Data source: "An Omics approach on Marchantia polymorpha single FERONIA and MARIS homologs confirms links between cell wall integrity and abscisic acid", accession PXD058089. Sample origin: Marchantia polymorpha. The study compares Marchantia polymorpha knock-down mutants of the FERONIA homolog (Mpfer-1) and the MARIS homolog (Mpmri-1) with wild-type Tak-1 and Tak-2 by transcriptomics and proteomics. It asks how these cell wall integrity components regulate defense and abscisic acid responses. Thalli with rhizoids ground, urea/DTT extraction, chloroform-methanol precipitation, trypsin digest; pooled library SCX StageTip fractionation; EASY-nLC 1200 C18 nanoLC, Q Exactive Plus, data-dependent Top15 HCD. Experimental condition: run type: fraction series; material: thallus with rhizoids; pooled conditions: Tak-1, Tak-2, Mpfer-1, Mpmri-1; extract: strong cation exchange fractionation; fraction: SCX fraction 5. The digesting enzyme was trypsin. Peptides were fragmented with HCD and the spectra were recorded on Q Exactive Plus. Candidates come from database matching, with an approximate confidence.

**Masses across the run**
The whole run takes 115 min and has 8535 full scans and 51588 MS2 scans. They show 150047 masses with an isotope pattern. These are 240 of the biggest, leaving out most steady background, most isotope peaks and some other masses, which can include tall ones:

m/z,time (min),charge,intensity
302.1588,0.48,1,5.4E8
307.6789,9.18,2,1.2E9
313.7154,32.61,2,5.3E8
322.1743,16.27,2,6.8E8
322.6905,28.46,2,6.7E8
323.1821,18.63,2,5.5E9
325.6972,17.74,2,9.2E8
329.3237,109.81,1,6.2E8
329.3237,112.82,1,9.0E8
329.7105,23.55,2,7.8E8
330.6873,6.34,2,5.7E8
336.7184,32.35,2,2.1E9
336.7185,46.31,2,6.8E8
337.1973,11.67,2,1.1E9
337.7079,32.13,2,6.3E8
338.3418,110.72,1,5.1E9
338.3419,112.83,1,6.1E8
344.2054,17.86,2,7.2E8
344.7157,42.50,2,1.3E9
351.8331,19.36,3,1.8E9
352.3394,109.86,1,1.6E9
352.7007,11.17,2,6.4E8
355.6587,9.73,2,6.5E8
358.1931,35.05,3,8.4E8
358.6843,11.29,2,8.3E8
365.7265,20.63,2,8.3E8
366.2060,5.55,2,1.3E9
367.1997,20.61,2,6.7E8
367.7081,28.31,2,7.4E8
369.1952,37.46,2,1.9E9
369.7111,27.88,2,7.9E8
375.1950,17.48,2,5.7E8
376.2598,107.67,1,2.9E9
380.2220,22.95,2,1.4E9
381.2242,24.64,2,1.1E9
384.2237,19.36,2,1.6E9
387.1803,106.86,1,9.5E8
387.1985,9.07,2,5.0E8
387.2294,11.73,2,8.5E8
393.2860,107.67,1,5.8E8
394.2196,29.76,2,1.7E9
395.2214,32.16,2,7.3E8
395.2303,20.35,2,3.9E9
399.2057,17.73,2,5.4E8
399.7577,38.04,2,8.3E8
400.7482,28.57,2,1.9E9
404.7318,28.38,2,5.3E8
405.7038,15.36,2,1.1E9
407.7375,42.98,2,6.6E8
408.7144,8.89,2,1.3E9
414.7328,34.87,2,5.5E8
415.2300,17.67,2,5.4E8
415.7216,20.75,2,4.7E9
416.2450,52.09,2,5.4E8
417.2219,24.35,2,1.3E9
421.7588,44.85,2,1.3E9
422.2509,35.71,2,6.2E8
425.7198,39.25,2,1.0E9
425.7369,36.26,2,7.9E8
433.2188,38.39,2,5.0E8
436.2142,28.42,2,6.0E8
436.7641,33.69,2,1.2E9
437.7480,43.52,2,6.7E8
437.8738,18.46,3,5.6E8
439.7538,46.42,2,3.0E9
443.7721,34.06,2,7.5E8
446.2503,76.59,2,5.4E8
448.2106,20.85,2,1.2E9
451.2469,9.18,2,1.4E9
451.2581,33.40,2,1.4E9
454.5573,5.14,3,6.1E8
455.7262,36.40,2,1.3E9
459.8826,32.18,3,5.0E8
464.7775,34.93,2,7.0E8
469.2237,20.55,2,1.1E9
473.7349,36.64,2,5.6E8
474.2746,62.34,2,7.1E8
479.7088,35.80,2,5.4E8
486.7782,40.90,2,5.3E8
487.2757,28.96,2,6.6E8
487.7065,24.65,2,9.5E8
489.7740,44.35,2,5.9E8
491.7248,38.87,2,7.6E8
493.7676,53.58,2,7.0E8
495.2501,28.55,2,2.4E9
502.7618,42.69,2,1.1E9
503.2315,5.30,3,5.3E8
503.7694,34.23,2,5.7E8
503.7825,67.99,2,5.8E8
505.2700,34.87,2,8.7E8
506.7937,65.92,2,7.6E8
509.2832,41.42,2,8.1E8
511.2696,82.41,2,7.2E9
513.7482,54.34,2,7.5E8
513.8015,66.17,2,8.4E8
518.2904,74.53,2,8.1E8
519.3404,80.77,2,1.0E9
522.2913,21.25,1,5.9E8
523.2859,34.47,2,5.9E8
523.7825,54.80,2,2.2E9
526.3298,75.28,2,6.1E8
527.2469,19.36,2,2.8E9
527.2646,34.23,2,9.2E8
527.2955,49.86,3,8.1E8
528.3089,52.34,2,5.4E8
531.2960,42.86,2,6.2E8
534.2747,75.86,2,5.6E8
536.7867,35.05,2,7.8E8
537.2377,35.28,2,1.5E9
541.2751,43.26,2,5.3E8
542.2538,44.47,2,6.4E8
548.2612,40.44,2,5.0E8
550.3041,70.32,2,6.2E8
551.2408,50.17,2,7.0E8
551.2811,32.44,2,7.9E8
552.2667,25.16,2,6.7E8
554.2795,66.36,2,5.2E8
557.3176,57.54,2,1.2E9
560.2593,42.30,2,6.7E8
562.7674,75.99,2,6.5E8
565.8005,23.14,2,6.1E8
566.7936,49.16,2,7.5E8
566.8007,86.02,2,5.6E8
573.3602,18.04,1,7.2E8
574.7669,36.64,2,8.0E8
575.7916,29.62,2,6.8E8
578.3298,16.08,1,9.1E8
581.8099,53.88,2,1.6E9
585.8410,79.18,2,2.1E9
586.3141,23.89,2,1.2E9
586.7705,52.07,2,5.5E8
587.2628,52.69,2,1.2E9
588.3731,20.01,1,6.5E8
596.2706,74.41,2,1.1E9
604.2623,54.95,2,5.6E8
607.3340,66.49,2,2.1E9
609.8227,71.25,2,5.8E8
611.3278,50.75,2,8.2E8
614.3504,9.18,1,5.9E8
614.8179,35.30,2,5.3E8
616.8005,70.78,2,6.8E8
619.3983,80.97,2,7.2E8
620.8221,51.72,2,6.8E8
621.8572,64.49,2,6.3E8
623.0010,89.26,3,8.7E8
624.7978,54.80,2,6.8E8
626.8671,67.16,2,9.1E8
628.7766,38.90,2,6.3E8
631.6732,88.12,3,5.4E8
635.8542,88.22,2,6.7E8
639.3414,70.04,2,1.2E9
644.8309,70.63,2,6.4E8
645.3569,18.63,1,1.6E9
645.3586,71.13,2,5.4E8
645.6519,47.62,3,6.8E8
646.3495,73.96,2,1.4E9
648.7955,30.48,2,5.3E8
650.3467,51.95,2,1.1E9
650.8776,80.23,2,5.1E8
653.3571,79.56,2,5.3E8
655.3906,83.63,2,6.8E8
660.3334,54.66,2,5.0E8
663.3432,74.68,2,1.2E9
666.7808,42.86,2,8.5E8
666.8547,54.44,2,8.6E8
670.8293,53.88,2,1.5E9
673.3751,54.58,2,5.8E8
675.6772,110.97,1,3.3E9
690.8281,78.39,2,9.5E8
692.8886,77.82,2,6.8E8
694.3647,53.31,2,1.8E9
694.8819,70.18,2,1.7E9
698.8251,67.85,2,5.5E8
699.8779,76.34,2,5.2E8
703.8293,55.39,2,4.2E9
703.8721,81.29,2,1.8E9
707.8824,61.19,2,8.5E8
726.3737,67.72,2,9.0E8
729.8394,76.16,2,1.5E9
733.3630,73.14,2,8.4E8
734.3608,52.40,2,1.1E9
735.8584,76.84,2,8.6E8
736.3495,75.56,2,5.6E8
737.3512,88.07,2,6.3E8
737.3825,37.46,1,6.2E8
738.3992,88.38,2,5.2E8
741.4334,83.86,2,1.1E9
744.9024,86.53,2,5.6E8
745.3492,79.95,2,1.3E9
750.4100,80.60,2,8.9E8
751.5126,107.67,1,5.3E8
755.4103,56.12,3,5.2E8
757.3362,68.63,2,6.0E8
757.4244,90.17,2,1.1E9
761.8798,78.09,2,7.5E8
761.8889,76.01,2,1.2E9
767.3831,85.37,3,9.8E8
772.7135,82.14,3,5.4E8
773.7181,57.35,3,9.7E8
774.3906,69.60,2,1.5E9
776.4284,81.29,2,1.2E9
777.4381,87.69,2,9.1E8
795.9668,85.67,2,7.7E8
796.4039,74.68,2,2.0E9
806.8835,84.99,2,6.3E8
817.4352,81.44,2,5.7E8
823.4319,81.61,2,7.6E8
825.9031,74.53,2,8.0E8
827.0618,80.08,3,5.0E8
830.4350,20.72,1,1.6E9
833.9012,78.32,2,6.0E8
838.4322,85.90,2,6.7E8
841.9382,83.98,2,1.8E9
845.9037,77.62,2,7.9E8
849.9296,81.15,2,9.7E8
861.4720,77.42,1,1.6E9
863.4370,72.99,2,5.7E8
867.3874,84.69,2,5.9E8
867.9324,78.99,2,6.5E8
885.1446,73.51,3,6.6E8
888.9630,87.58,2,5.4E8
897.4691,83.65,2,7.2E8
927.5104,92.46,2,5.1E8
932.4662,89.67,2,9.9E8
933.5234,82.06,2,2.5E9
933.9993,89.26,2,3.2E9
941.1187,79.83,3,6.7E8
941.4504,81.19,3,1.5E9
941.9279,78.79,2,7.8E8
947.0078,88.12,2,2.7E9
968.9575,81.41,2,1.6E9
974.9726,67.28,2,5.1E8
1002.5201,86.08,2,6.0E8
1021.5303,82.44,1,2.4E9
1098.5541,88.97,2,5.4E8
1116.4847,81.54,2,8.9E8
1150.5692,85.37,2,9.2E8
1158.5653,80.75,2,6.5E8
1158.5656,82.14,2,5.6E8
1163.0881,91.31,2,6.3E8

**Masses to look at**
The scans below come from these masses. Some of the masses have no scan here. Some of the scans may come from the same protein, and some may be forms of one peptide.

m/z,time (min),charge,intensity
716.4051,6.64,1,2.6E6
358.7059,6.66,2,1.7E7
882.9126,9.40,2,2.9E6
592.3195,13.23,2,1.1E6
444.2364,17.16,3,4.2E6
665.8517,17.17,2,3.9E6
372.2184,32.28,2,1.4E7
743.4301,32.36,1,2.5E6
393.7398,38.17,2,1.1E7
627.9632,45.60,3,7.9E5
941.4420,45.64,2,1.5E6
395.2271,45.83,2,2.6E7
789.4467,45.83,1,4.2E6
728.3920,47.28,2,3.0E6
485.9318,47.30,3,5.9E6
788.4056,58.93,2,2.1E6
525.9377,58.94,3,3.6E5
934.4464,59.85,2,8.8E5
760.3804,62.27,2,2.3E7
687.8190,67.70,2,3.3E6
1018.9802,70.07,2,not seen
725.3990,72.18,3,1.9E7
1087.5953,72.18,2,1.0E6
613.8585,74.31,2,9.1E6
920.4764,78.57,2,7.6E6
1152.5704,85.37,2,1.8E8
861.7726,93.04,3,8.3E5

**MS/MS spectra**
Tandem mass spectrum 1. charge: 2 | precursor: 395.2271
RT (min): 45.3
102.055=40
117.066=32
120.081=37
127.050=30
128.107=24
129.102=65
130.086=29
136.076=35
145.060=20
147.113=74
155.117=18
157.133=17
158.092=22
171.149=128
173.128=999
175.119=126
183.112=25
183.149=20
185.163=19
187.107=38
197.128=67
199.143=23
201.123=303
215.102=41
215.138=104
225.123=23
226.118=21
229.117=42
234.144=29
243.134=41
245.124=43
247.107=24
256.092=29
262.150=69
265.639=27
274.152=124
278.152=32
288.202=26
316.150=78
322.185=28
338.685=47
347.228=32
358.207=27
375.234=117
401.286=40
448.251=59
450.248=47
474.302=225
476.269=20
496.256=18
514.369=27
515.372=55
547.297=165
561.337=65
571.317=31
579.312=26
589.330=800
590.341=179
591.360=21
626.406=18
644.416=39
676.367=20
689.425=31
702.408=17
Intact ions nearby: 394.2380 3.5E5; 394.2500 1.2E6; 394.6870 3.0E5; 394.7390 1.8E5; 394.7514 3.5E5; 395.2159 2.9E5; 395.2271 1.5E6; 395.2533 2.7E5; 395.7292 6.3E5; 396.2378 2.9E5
What each peak is:
mz,ion
175.119,y1
262.150,y2
375.234,y3
474.302,y4
589.330,y5
702.408,y6
201.123,b2
316.150,b3
158.092,y1-NH3
245.124,y2-NH3
358.207,y3-NH3
571.317,y5-H2O
183.112,b2-H2O
173.128,a2
187.107,internal-DV-CO
215.102,internal-DV
229.117,internal-LD
Rank 1: SLDVLSR [confident, 99%]

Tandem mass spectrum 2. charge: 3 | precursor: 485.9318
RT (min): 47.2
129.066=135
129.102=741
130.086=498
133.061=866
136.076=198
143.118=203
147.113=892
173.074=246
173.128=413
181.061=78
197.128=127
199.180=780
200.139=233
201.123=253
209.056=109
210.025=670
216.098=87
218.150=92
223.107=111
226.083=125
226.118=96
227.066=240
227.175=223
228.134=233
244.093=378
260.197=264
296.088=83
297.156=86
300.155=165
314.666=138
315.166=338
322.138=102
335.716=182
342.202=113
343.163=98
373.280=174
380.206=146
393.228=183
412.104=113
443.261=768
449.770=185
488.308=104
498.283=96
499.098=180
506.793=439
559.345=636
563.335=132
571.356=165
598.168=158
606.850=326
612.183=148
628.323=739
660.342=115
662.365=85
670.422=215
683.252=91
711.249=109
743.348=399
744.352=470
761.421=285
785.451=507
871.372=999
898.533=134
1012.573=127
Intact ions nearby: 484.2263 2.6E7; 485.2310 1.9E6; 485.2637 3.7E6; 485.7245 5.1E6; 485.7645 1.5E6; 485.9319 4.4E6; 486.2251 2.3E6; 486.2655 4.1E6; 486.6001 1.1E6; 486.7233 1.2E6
What each peak is:
mz,ion
147.113,y1
218.150,y2
443.261,y4
571.356,y5
670.422,y6
335.716,y6++
785.451,y7
393.228,y7++
898.533,y8
449.770,y8++
1012.573,y9
506.793,y9++
563.335,y10++
606.850,y11++
244.093,b2
129.102,y1-H2O
130.086,y1-NH3
200.139,y2-H2O
201.123,y2-NH3
498.283,y9-NH3++
662.365,y12-NH3++
226.083,b2-H2O
227.066,b2-NH3
216.098,a2
297.156,internal-PQA
315.166,internal-SLN
343.163,internal-NID
Rank 1: DQSLNIDVKPQAK [confident, 99%]

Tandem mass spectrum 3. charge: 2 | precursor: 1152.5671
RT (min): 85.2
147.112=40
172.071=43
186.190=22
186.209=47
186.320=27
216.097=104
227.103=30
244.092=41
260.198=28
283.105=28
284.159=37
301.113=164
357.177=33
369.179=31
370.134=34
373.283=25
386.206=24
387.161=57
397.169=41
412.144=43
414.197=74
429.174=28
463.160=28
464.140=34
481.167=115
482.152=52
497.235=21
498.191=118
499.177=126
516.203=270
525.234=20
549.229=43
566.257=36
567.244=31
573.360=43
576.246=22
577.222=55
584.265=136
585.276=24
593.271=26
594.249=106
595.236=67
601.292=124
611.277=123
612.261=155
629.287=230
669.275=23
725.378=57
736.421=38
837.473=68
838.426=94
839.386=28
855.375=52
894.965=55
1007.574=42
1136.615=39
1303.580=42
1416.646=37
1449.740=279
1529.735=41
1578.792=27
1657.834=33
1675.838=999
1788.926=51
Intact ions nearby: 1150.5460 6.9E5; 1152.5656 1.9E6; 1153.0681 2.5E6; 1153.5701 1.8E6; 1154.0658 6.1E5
What each peak is:
mz,ion
147.112,y1
260.198,y2
373.283,y3
573.360,y5
736.421,y6
837.473,y7
1007.574,y9
1136.615,y10
1449.740,y13
725.378,y13++
1578.792,y14
1675.838,y15
838.426,y15++
1788.926,y16
894.965,y16++
216.097,b2
387.161,b4
516.203,b5
629.287,b6
855.375,b8
1657.834,y15-H2O
370.134,b4-NH3
498.191,b5-H2O
499.177,b5-NH3
611.277,b6-H2O
612.261,b6-NH3
601.292,a6
172.071,internal-GN
227.103,internal-PE
244.092,internal-NE
283.105,internal-GNE-H2O
301.113,internal-GNE
357.177,internal-NEI
414.197,internal-GNEI
429.174,internal-QGNE
669.275,internal-PEPSEE
Rank 1: SQGNEIPEPSEEGITYAELLK [confident, 99%]

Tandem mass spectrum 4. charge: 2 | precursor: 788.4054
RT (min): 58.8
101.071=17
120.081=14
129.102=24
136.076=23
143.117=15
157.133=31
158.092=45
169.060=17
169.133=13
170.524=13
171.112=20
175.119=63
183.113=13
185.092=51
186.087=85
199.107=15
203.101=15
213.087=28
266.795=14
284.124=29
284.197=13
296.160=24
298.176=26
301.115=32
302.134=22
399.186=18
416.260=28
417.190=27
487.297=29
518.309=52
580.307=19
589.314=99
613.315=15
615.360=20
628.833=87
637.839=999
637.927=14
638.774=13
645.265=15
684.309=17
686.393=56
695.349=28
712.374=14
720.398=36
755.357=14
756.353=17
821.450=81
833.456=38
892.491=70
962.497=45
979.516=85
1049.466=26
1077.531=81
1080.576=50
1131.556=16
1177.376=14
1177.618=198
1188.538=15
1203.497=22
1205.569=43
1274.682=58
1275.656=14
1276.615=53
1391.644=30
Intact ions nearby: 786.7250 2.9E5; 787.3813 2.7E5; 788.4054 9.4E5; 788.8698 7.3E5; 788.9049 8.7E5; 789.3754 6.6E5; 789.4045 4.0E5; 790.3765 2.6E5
What each peak is:
mz,ion
175.119,y1
518.309,y4
720.398,y6
821.450,y7
892.491,y8
979.516,y9
1080.576,y10
1177.618,y11
589.314,y11++
1274.682,y12
637.839,y12++
695.349,y13++
302.134,b3
399.186,b4
684.309,b7
755.357,b8
158.092,y1-NH3
962.497,y9-NH3
580.307,y11-H2O++
628.833,y12-H2O++
284.124,b3-H2O
171.112,internal-PT-CO
185.092,internal-DP-CO
199.107,internal-PT
203.101,internal-TT
213.087,internal-DP
296.160,internal-PPT
120.081,imm F
Rank 1: VSDPPTSATTTPFVR [confident, 99%]
Likely co-fragmented peptide: NADAQDEFAQAGAIR, charge 2, m/z 788.87; its peaks: b2 186.087, b3 301.115, y4 416.260, y5 487.297, y6 615.360, y7 686.393, y8 833.456, y10 1077.531, y13 1391.644

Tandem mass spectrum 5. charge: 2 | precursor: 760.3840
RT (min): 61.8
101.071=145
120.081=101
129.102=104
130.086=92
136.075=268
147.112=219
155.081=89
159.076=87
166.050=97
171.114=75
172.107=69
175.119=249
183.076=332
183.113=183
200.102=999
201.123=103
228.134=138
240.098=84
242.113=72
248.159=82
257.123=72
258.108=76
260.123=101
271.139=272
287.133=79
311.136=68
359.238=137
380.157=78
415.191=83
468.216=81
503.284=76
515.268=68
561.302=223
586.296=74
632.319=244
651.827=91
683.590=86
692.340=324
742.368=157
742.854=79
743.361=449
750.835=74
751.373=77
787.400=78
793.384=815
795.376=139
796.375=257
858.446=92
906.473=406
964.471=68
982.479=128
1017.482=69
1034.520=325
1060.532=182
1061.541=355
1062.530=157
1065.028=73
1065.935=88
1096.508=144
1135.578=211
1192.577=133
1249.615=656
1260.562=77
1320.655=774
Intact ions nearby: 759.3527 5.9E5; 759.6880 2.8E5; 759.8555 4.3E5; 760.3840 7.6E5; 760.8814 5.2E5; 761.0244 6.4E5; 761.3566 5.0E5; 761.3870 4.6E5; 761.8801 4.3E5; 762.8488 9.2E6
What each peak is:
mz,ion
175.119,y1
359.238,y3
561.302,y5
692.340,y6
793.384,y7
906.473,y8
1034.520,y9
1135.578,y10
1249.615,y12
1320.655,y13
200.102,b2
271.139,b3
651.827,y13-H2O++
183.076,b2-NH3
311.136,b4-NH3
468.216,b6-H2O
172.107,a2
751.373,prec-H2O++
159.076,internal-GT
257.123,internal-QAG
287.133,internal-GTQ
101.071,imm Q
Rank 1: AQAGGTQLTMSDLAR [confident, 99%]

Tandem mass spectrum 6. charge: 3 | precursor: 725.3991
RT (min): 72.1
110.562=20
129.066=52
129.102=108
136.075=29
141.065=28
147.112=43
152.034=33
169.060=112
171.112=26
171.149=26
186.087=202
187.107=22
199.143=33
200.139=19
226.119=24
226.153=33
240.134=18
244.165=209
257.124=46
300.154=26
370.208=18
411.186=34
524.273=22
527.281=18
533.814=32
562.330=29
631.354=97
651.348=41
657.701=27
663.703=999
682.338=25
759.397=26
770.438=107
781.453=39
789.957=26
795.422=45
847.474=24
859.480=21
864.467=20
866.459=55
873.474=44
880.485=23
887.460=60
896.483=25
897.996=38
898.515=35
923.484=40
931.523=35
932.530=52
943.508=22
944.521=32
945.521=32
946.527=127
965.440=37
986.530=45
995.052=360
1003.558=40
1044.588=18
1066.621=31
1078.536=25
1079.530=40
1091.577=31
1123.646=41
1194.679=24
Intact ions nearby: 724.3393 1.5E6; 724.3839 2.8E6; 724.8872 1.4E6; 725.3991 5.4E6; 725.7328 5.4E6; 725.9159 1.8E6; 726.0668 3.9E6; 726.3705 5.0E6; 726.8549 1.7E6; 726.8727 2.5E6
What each peak is:
mz,ion
147.112,y1
244.165,y2
770.438,y7
1066.621,y10
533.814,y10++
1123.646,y11
562.330,y11++
1194.679,y12
789.957,y16++
847.474,y17++
897.996,y18++
946.527,y19++
631.354,y19+++
995.052,y20++
663.703,y20+++
186.087,b2
129.102,y1-H2O
226.153,y2-H2O
781.453,y16-NH3++
986.530,y20-NH3++
169.060,b2-NH3
226.119,internal-AGP
411.186,internal-PPTD
524.273,internal-PPTDL
527.281,internal-PQSTL
Rank 1: GQPPTDLSALAGPAKPQSTLPK [confident, 99%]

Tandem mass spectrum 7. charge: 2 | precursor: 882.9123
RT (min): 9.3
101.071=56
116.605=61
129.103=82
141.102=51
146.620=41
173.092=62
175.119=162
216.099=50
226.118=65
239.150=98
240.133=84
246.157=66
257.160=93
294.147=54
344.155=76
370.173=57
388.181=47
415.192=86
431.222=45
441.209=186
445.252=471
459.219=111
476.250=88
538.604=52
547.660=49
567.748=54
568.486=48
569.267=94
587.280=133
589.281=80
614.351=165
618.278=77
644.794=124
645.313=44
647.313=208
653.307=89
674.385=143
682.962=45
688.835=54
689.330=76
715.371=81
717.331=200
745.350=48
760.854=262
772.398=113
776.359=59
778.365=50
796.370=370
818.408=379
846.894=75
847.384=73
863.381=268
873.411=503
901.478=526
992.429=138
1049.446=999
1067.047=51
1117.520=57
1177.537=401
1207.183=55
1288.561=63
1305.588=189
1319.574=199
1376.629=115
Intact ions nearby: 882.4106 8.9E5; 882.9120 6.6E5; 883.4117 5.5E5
What each peak is:
mz,ion
175.119,y1
246.157,y2
445.252,y4
647.313,y6
776.359,y7
863.381,y8
992.429,y9
1049.446,y10
1177.537,y11
589.281,y11++
1305.588,y12
653.307,y12++
1376.629,y13
688.835,y13++
717.331,y14++
760.854,y15++
796.370,y16++
846.894,y17++
173.092,b2
388.181,b5
459.219,b6
587.280,b7
715.371,b8
772.398,b9
1117.520,b12
1319.574,b14
1288.561,y12-NH3
644.794,y12-NH3++
226.118,b3-H2O
370.173,b5-H2O
441.209,b6-H2O
569.267,b7-H2O
873.411,prec-H2O++
216.099,internal-ASG
257.160,internal-QK
344.155,internal-SGAQ
101.071,imm Q
Rank 1: ATASGAQKGESESDAQAR via the M+1 peak [confident, 99%]

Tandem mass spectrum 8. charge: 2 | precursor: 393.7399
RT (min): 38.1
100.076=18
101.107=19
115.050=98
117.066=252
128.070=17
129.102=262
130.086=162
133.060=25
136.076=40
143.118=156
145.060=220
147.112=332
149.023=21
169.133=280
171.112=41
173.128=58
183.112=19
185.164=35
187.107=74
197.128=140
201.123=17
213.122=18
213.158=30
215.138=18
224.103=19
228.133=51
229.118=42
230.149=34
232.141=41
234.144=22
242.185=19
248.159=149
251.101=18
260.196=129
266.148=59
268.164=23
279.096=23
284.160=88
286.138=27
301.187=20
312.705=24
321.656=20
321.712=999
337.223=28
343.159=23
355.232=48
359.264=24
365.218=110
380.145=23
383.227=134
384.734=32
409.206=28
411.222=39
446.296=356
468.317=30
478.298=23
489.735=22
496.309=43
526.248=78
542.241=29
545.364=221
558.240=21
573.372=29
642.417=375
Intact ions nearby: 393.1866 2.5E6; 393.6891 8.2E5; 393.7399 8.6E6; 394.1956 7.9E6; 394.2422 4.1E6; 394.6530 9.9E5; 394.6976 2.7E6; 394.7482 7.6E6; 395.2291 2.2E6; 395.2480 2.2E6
What each peak is:
mz,ion
147.112,y1
260.196,y2
359.264,y3
446.296,y4
545.364,y5
642.417,y6
321.712,y6++
145.060,b2
129.102,y1-H2O
130.086,y1-NH3
242.185,y2-H2O
215.138,y4-NH3++
312.705,y6-H2O++
224.103,b3-H2O
117.066,a2
384.734,prec-H2O++
169.133,internal-PV-CO
185.164,internal-VL-CO
187.107,internal-VS
197.128,internal-PV
213.158,internal-VL
266.148,internal-SPV-H2O
284.160,internal-SPV
383.227,internal-PVSV
496.309,internal-PVSVL
101.107,imm K
Rank 1: GSPVSVLK [fairly confident, 95%]

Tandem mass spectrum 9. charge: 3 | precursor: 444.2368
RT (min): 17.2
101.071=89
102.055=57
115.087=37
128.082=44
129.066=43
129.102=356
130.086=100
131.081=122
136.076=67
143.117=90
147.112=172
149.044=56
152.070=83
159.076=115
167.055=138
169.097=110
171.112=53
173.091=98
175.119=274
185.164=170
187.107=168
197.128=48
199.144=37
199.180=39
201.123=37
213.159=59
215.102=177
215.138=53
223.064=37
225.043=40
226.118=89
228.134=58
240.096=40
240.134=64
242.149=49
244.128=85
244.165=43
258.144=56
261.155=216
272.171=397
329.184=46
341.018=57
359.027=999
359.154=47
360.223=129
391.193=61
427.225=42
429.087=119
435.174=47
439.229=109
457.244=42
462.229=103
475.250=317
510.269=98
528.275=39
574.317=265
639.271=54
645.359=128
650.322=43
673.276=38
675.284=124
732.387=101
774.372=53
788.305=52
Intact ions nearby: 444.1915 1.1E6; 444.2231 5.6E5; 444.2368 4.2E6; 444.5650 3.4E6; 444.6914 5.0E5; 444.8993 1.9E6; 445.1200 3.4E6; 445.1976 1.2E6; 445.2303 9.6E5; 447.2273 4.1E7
What each peak is:
mz,ion
147.112,y1
261.155,y2
131.081,y2++
360.223,y3
475.250,y4
574.317,y5
645.359,y6
732.387,y7
258.144,b2
457.244,b4
528.275,b5
129.102,y1-H2O
130.086,y1-NH3
244.128,y2-NH3
240.134,b2-H2O
439.229,b4-H2O
510.269,b5-H2O
102.055,a1
101.071,imm Q
Rank 1: EKQAAASAVDVNK [confident, 99%]

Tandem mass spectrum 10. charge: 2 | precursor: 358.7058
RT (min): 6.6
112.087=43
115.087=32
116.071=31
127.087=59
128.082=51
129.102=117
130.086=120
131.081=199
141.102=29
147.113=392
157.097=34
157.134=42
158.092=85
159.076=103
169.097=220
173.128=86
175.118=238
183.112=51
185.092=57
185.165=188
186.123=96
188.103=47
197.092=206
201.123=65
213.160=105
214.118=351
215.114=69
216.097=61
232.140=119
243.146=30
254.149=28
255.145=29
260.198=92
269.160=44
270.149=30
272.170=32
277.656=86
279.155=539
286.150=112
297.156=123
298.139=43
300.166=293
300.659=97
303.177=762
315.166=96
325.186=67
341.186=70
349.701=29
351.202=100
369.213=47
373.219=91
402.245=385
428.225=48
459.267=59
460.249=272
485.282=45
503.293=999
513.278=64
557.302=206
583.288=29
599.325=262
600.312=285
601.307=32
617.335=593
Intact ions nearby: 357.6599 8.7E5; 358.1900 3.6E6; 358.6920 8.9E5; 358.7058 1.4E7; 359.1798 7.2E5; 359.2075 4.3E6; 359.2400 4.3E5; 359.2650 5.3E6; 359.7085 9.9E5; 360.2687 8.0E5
What each peak is:
mz,ion
175.118,y1
232.140,y2
303.177,y3
402.245,y4
503.293,y5
617.335,y6
214.118,b2
315.166,b3
158.092,y1-NH3
215.114,y2-NH3
286.150,y3-NH3
485.282,y5-H2O
243.146,y5-H2O++
599.325,y6-H2O
600.312,y6-NH3
300.166,y6-H2O++
300.659,y6-NH3++
197.092,b2-NH3
297.156,b3-H2O
298.139,b3-NH3
186.123,a2
349.701,prec-H2O++
173.128,internal-TV-CO
183.112,internal-TV-H2O
188.103,internal-NT-CO
201.123,internal-TV
216.097,internal-NT
112.087,imm R-NH3
Rank 1: VNTVAGR [confident, 99%]

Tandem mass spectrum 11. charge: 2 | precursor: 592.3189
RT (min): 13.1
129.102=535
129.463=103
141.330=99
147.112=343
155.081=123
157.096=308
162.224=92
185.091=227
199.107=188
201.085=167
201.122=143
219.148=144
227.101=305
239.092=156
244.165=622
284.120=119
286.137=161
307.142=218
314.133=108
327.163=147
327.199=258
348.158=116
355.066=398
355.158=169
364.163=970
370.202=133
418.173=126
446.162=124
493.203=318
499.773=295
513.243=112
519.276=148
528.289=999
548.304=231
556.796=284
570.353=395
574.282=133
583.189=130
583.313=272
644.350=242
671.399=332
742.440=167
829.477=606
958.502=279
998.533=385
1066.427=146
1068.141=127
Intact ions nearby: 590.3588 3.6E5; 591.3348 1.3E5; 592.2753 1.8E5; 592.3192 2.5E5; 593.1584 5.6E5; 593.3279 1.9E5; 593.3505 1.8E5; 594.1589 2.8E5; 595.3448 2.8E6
What each peak is:
mz,ion
147.112,y1
244.165,y2
570.353,y5
671.399,y6
742.440,y7
829.477,y8
958.502,y9
528.289,y10++
556.796,y11++
355.158,b4
519.276,b11++
129.102,y1-H2O
327.199,y6-H2O++
327.163,a4
583.313,prec-H2O++
284.120,internal-GPE
314.133,internal-PES
Rank 1: AGPESATPTKPK [confident, 99%]

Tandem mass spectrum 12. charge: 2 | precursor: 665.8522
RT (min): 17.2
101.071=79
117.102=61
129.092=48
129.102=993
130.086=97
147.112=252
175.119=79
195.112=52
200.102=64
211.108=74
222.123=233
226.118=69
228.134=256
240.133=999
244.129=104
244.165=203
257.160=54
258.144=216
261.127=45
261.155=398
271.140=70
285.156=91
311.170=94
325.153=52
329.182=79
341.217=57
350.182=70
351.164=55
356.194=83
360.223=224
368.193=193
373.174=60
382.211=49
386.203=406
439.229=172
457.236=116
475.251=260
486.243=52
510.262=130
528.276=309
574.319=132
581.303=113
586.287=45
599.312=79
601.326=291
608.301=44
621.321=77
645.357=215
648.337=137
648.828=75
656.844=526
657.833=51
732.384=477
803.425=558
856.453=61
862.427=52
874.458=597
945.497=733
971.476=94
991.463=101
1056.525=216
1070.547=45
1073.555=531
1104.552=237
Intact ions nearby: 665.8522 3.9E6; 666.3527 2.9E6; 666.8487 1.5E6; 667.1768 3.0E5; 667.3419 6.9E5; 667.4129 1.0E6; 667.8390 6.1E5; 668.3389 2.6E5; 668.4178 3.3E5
Same neutral mass as scan 9, in a different charge state and at about the same time. The peaks in common include that scan's b5, y1, y2, y3, y4, y5, y6 and y7.
What each peak is:
mz,ion
147.112,y1
261.155,y2
360.223,y3
475.251,y4
574.319,y5
645.357,y6
732.384,y7
803.425,y8
874.458,y9
945.497,y10
1073.555,y11
601.326,y12++
258.144,b2
386.203,b3
457.236,b4
528.276,b5
599.312,b6
856.453,b9
971.476,b10
486.243,b10++
1070.547,b11
129.102,y1-H2O
130.086,y1-NH3
244.129,y2-NH3
1056.525,y11-NH3
240.133,b2-H2O
368.193,b3-H2O
439.229,b4-H2O
510.262,b5-H2O
581.303,b6-H2O
656.844,prec-H2O++
200.102,internal-QA
257.160,internal-KQ
271.140,internal-QAA
329.182,internal-ASAV
373.174,internal-SAVD
101.071,imm Q
Rank 1: EKQAAASAVDVNK [confident, 99%]
Likely co-fragmented peptide: VQIEDSGEAQKK, charge 2, m/z 666.34; its peaks: b2 228.134, b3 341.217, y8 862.427, y9 991.463, y10 1104.552

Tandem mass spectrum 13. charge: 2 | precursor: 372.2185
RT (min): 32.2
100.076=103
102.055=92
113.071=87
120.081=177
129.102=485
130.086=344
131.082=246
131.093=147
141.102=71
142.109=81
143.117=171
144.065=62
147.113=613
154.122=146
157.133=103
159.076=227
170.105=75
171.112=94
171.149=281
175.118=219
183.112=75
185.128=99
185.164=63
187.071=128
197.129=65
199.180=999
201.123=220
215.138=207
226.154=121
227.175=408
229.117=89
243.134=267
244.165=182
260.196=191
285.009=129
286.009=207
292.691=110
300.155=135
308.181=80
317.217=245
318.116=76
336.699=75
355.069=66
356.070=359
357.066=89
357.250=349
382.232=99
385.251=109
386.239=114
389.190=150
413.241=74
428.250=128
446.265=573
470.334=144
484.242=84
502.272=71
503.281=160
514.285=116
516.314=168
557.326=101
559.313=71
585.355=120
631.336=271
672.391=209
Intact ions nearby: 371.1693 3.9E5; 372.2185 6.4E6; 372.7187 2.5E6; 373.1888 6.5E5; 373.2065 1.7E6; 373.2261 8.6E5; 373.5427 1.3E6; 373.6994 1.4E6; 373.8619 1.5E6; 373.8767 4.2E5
What each peak is:
mz,ion
147.113,y1
260.196,y2
357.250,y3
470.334,y4
585.355,y5
672.391,y6
336.699,y6++
159.076,b2
484.242,b5
129.102,y1-H2O
130.086,y1-NH3
131.082,a2
Rank 1: ASDLPLK [confident, 99%]

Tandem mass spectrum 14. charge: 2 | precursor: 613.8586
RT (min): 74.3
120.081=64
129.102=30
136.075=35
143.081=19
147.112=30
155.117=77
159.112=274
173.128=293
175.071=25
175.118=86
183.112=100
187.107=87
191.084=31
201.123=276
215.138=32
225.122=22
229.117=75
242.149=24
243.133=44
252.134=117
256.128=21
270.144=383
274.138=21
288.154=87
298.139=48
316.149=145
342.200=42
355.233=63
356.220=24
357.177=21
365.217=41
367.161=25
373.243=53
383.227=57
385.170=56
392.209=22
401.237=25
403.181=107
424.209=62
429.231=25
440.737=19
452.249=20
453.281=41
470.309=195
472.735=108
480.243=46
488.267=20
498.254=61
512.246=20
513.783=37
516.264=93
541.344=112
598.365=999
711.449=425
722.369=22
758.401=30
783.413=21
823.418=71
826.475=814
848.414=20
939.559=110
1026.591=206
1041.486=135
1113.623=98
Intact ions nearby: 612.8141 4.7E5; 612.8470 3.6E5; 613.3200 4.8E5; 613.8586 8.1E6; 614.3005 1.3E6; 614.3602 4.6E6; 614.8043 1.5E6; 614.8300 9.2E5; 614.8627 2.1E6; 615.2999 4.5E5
What each peak is:
mz,ion
175.118,y1
470.309,y4
541.344,y5
598.365,y6
711.449,y7
826.475,y8
939.559,y9
1026.591,y10
1113.623,y11
201.123,b2
288.154,b3
401.237,b4
516.264,b5
453.281,y4-NH3
183.112,b2-H2O
270.144,b3-H2O
383.227,b4-H2O
498.254,b5-H2O
173.128,a2
373.243,a4
488.267,a5
175.071,internal-SS
229.117,internal-ID
242.149,internal-IGA
298.139,internal-SID-H2O
316.149,internal-SID
342.200,internal-IDI
357.177,internal-DIGA
403.181,internal-SSID
429.231,internal-SIDI
Rank 1: LSSIDIGAPVVR [confident, 99%]
Likely co-fragmented peptide: SVSMTDLEFAK, charge 2, m/z 614.30; its peaks: y1 147.112, b2 187.107, b3 274.138, y3 365.217, y6 722.369, y7 823.418, y9 1041.486

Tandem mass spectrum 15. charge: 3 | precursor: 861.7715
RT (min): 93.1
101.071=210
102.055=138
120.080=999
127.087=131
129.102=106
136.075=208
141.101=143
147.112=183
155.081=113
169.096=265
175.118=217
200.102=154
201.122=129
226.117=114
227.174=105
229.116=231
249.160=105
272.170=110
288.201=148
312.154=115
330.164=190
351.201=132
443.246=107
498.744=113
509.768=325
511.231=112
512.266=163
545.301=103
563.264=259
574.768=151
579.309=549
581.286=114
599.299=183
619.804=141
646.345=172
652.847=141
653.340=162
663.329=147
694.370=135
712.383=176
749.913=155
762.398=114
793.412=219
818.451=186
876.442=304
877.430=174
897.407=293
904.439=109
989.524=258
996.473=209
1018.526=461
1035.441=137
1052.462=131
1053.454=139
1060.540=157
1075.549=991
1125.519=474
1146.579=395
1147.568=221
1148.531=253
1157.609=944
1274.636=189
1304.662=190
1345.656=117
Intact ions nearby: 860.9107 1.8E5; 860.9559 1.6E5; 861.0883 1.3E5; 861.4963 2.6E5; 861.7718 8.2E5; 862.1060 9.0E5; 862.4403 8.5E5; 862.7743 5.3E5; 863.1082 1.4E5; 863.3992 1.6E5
What each peak is:
mz,ion
175.118,y1
288.201,y2
545.301,y4
646.345,y5
793.412,y6
1018.526,y8
509.768,y8++
1075.549,y9
1146.579,y10
1274.636,y11
155.081,b2
351.201,b4
511.231,b5
897.407,b9
996.473,b10
1125.519,b11
904.439,y7-NH3
127.087,a2
200.102,internal-AQ
201.122,internal-DL-CO
226.117,internal-PQ
229.116,internal-DL
101.071,imm Q
102.055,imm E
120.080,imm F
Rank 1: GPPVC(+57.02)SDLAVELAQAGPQFTQELR [confident, 99%]

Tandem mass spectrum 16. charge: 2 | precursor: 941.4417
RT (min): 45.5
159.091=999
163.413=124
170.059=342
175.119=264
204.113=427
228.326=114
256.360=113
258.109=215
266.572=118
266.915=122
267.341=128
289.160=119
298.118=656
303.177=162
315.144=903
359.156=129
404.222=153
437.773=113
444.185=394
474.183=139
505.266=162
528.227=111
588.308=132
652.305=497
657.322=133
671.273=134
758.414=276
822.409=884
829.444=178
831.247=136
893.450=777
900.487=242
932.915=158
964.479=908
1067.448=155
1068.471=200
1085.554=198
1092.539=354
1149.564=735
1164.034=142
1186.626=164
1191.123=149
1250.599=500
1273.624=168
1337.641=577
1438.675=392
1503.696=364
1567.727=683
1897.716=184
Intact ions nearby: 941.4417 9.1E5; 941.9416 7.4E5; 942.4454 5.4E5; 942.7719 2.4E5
What each peak is:
mz,ion
175.119,y1
303.177,y2
404.222,y3
505.266,y4
652.305,y5
822.409,y7
893.450,y8
964.479,y9
1092.539,y10
1149.564,y11
1250.599,y12
1337.641,y13
1438.675,y14
1567.727,y15
315.144,b2
444.185,b3
588.308,y5-CH4SO
758.414,y7-CH4SO
829.444,y8-CH4SO
900.487,y9-CH4SO
298.118,b2-NH3
932.915,prec-NH3++
258.109,internal-QE
359.156,internal-QET
159.091,imm W
Rank 1: WQETSTGQAAGIM(+15.99)TTQR [confident, 99%]

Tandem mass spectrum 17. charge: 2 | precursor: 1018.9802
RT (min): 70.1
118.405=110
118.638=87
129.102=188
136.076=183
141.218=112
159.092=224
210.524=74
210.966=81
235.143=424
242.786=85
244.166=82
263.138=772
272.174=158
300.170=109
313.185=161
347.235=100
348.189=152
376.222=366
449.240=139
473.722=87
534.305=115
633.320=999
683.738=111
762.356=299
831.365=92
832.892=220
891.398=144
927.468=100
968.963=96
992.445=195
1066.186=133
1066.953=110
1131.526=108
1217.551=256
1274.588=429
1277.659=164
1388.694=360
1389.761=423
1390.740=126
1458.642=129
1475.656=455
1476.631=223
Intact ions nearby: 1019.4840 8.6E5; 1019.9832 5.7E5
What each peak is:
mz,ion
348.189,y3
449.240,y4
633.320,y6
762.356,y7
891.398,y8
992.445,y9
1217.551,y11
1274.588,y12
1475.656,y14
831.365,y15++
263.138,b2
376.222,b3
129.102,y1-H2O
1458.642,y14-NH3
235.143,a2
272.174,internal-LW-CO
300.170,internal-LW
136.076,imm Y
159.092,imm W
Rank 1: YVLWSNGPQTEEPSTSNK [confident, 99%]

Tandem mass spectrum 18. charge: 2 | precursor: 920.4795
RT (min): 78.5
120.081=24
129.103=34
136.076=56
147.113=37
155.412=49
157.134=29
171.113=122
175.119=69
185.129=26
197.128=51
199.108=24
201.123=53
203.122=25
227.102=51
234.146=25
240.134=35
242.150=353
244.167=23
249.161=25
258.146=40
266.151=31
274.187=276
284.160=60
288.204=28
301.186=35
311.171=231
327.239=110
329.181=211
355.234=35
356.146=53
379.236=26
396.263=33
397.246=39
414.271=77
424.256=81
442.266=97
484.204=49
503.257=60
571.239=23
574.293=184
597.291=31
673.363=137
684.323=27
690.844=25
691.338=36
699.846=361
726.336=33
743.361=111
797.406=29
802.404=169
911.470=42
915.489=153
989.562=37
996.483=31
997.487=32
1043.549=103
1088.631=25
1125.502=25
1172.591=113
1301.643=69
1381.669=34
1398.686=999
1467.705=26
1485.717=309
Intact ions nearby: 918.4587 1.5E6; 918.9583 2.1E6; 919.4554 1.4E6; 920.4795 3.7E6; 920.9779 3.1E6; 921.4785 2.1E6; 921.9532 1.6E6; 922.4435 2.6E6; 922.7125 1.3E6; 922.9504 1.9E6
What each peak is:
mz,ion
175.119,y1
274.187,y2
503.257,y4
574.293,y5
673.363,y6
802.404,y7
915.489,y8
1043.549,y9
1172.591,y10
1301.643,y11
1398.686,y12
699.846,y12++
1485.717,y13
743.361,y13++
171.113,b2
242.150,b3
355.234,b4
442.266,b5
797.406,b8
1381.669,y12-NH3
690.844,y12-H2O++
691.338,y12-NH3++
1467.705,y13-H2O
424.256,b5-H2O
327.239,a4
414.271,a5
911.470,prec-H2O++
157.134,internal-AL-CO
185.129,internal-AL
199.108,internal-PE-CO
201.123,internal-LS
227.102,internal-PE
329.181,internal-GALS
356.146,internal-PEE
484.204,internal-PEEQ
597.291,internal-PEEQL
726.336,internal-PEEQLE
Rank 1: LGALSPEEQLEVANDVR [confident, 99%]

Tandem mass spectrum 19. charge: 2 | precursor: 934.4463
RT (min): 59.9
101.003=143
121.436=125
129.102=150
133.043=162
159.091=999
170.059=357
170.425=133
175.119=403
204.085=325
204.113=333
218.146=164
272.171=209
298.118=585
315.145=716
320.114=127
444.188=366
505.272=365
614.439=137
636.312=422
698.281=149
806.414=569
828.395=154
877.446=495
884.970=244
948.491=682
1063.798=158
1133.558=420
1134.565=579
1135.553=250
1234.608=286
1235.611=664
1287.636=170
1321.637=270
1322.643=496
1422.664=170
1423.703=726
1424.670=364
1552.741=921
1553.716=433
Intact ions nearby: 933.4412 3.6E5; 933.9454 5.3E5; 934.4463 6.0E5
What each peak is:
mz,ion
175.119,y1
505.272,y4
636.312,y5
806.414,y7
877.446,y8
948.491,y9
1134.565,y11
1235.611,y12
1322.643,y13
1423.703,y14
1552.741,y15
315.145,b2
444.188,b3
298.118,b2-NH3
159.091,imm W
Rank 1: WQETSTGQ(+0.98)AAGIMTTQR via the M+1 peak [tentative, 45%] / WQETSTGQAAGIMTTQR via the M+2 peak [tentative, 45%]
A deamidated peptide is hard to tell from a heavier isotope of the unmodified one.

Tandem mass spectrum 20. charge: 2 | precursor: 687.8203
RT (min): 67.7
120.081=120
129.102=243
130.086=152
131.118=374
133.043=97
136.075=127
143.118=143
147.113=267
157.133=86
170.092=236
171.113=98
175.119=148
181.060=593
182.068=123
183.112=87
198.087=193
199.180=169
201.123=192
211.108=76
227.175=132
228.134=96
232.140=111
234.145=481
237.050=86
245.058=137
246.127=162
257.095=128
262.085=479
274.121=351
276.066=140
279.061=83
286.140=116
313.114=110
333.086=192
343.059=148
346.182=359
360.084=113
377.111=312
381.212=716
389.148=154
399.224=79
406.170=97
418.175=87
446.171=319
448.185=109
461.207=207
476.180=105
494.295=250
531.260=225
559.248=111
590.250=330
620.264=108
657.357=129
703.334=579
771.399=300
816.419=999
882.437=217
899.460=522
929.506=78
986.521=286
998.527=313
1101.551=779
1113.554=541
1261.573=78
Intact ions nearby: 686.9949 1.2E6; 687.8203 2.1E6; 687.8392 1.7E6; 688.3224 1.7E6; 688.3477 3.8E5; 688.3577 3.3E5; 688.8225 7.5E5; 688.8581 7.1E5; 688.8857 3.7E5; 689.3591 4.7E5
What each peak is:
mz,ion
147.113,y1
234.145,y2
381.212,y3
494.295,y4
657.357,y5
771.399,y6
899.460,y7
998.527,y8
1113.554,y9
262.085,b2
377.111,b3
476.180,b4
129.102,y1-H2O
130.086,y1-NH3
882.437,y7-NH3
198.087,b2-CH4SO
245.058,b2-NH3
313.114,b3-CH4SO
360.084,b3-NH3
448.185,a4
406.170,internal-QNY
120.081,imm F
136.075,imm Y
Rank 1: NM(+15.99)DVQNYIFSK [confident, 99%]
Likely co-fragmented peptide: LC(+57.02)DGILLEDGNR, charge 2, m/z 687.84; its peaks: y1 175.119, b2 274.121, y3 346.182, b3 389.148, b4 446.171, y4 461.207, y5 590.250, y6 703.334, y7 816.419, y8 929.506, y9 986.521, y10 1101.551, y11 1261.573

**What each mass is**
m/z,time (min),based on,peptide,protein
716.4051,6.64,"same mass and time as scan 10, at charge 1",VNTVAGR,Transducin/WD40 repeat-like superfamily protein (A0AAF6BT99)
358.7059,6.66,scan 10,VNTVAGR,Transducin/WD40 repeat-like superfamily protein (A0AAF6BT99)
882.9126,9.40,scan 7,ATASGAQKGESESDAQAR via the M+1 peak,Transducin/WD40 repeat-like superfamily protein (A0AAF6BT99)
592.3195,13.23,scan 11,AGPESATPTKPK,heme oxygenase (biliverdin-producing) (A0AAF6BQP6)
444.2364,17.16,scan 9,EKQAAASAVDVNK,Transducin/WD40 repeat-like superfamily protein (A0AAF6BT99)
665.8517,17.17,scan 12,EKQAAASAVDVNK,Transducin/WD40 repeat-like superfamily protein (A0AAF6BT99)
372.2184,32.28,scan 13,ASDLPLK,Allene oxide synthase (A0AAF6B376)
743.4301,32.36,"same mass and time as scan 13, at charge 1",ASDLPLK,Allene oxide synthase (A0AAF6B376)
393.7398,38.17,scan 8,GSPVSVLK,Transducin/WD40 repeat-like superfamily protein (A0AAF6BT99)
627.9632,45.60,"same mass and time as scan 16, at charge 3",WQETSTGQAAGIM(+15.99)TTQR,Transducin/WD40 repeat-like superfamily protein (A0AAF6BT99)
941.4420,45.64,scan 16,WQETSTGQAAGIM(+15.99)TTQR,Transducin/WD40 repeat-like superfamily protein (A0AAF6BT99)
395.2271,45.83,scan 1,SLDVLSR,Transducin/WD40 repeat-like superfamily protein (A0AAF6BT99)
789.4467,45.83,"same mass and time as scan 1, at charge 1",SLDVLSR,Transducin/WD40 repeat-like superfamily protein (A0AAF6BT99)
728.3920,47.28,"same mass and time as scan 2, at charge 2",DQSLNIDVKPQAK,Transducin/WD40 repeat-like superfamily protein (A0AAF6BT99)
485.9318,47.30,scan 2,DQSLNIDVKPQAK,Transducin/WD40 repeat-like superfamily protein (A0AAF6BT99)
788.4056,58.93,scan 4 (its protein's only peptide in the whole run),VSDPPTSATTTPFVR,Uncharacterized protein (A0A176WBU9) (rests on one peptide)
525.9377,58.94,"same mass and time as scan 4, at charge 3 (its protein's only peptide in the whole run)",VSDPPTSATTTPFVR,Uncharacterized protein (A0A176WBU9) (rests on one peptide)
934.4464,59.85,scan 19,WQETSTGQ(+0.98)AAGIMTTQR via the M+1 peak (uncertain),Transducin/WD40 repeat-like superfamily protein (A0AAF6BT99)
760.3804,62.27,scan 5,AQAGGTQLTMSDLAR,Transducin/WD40 repeat-like superfamily protein (A0AAF6BT99)
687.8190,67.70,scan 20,NM(+15.99)DVQNYIFSK,Transducin/WD40 repeat-like superfamily protein (A0AAF6BT99)
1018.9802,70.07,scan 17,YVLWSNGPQTEEPSTSNK,Allene oxide synthase (A0AAF6B376)
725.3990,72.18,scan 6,GQPPTDLSALAGPAKPQSTLPK,Transducin/WD40 repeat-like superfamily protein (A0AAF6BT99)
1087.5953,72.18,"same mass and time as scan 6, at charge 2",GQPPTDLSALAGPAKPQSTLPK,Transducin/WD40 repeat-like superfamily protein (A0AAF6BT99)
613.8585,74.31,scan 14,LSSIDIGAPVVR,Transducin/WD40 repeat-like superfamily protein (A0AAF6BT99)
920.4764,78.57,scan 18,LGALSPEEQLEVANDVR,Allene oxide synthase (A0AAF6B376)
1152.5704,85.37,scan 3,SQGNEIPEPSEEGITYAELLK,heme oxygenase (biliverdin-producing) (A0AAF6BQP6)
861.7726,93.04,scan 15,GPPVC(+57.02)SDLAVELAQAGPQFTQELR,Transducin/WD40 repeat-like superfamily protein (A0AAF6BT99)

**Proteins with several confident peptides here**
- Scans 1, 2, 5, 6, 7, 8, 9, 10, 12, 14, 15, 16, 19 and 20: 12 peptides of Transducin/WD40 repeat-like superfamily protein (Mp_6g18150, A0AAF6BT99). These scans cover residues 121-132, 438-445, 468-482, 621-627, 797-813, 952-982, 1226-1243, 1279-1291, 1487-1508, 1555-1567 and 1628-1638 of its 1736 residues.
- Scans 3 and 11: 2 peptides of heme oxygenase (biliverdin-producing) (Mp_6g10740, A0AAF6BQP6). These scans cover residues 89-100 and 198-218 of its 315 residues.
- Scans 13, 17 and 18: 3 peptides of Allene oxide synthase (Mp_3g21350, A0AAF6B376). These scans cover residues 10-16, 305-321 and 418-435 of its 481 residues.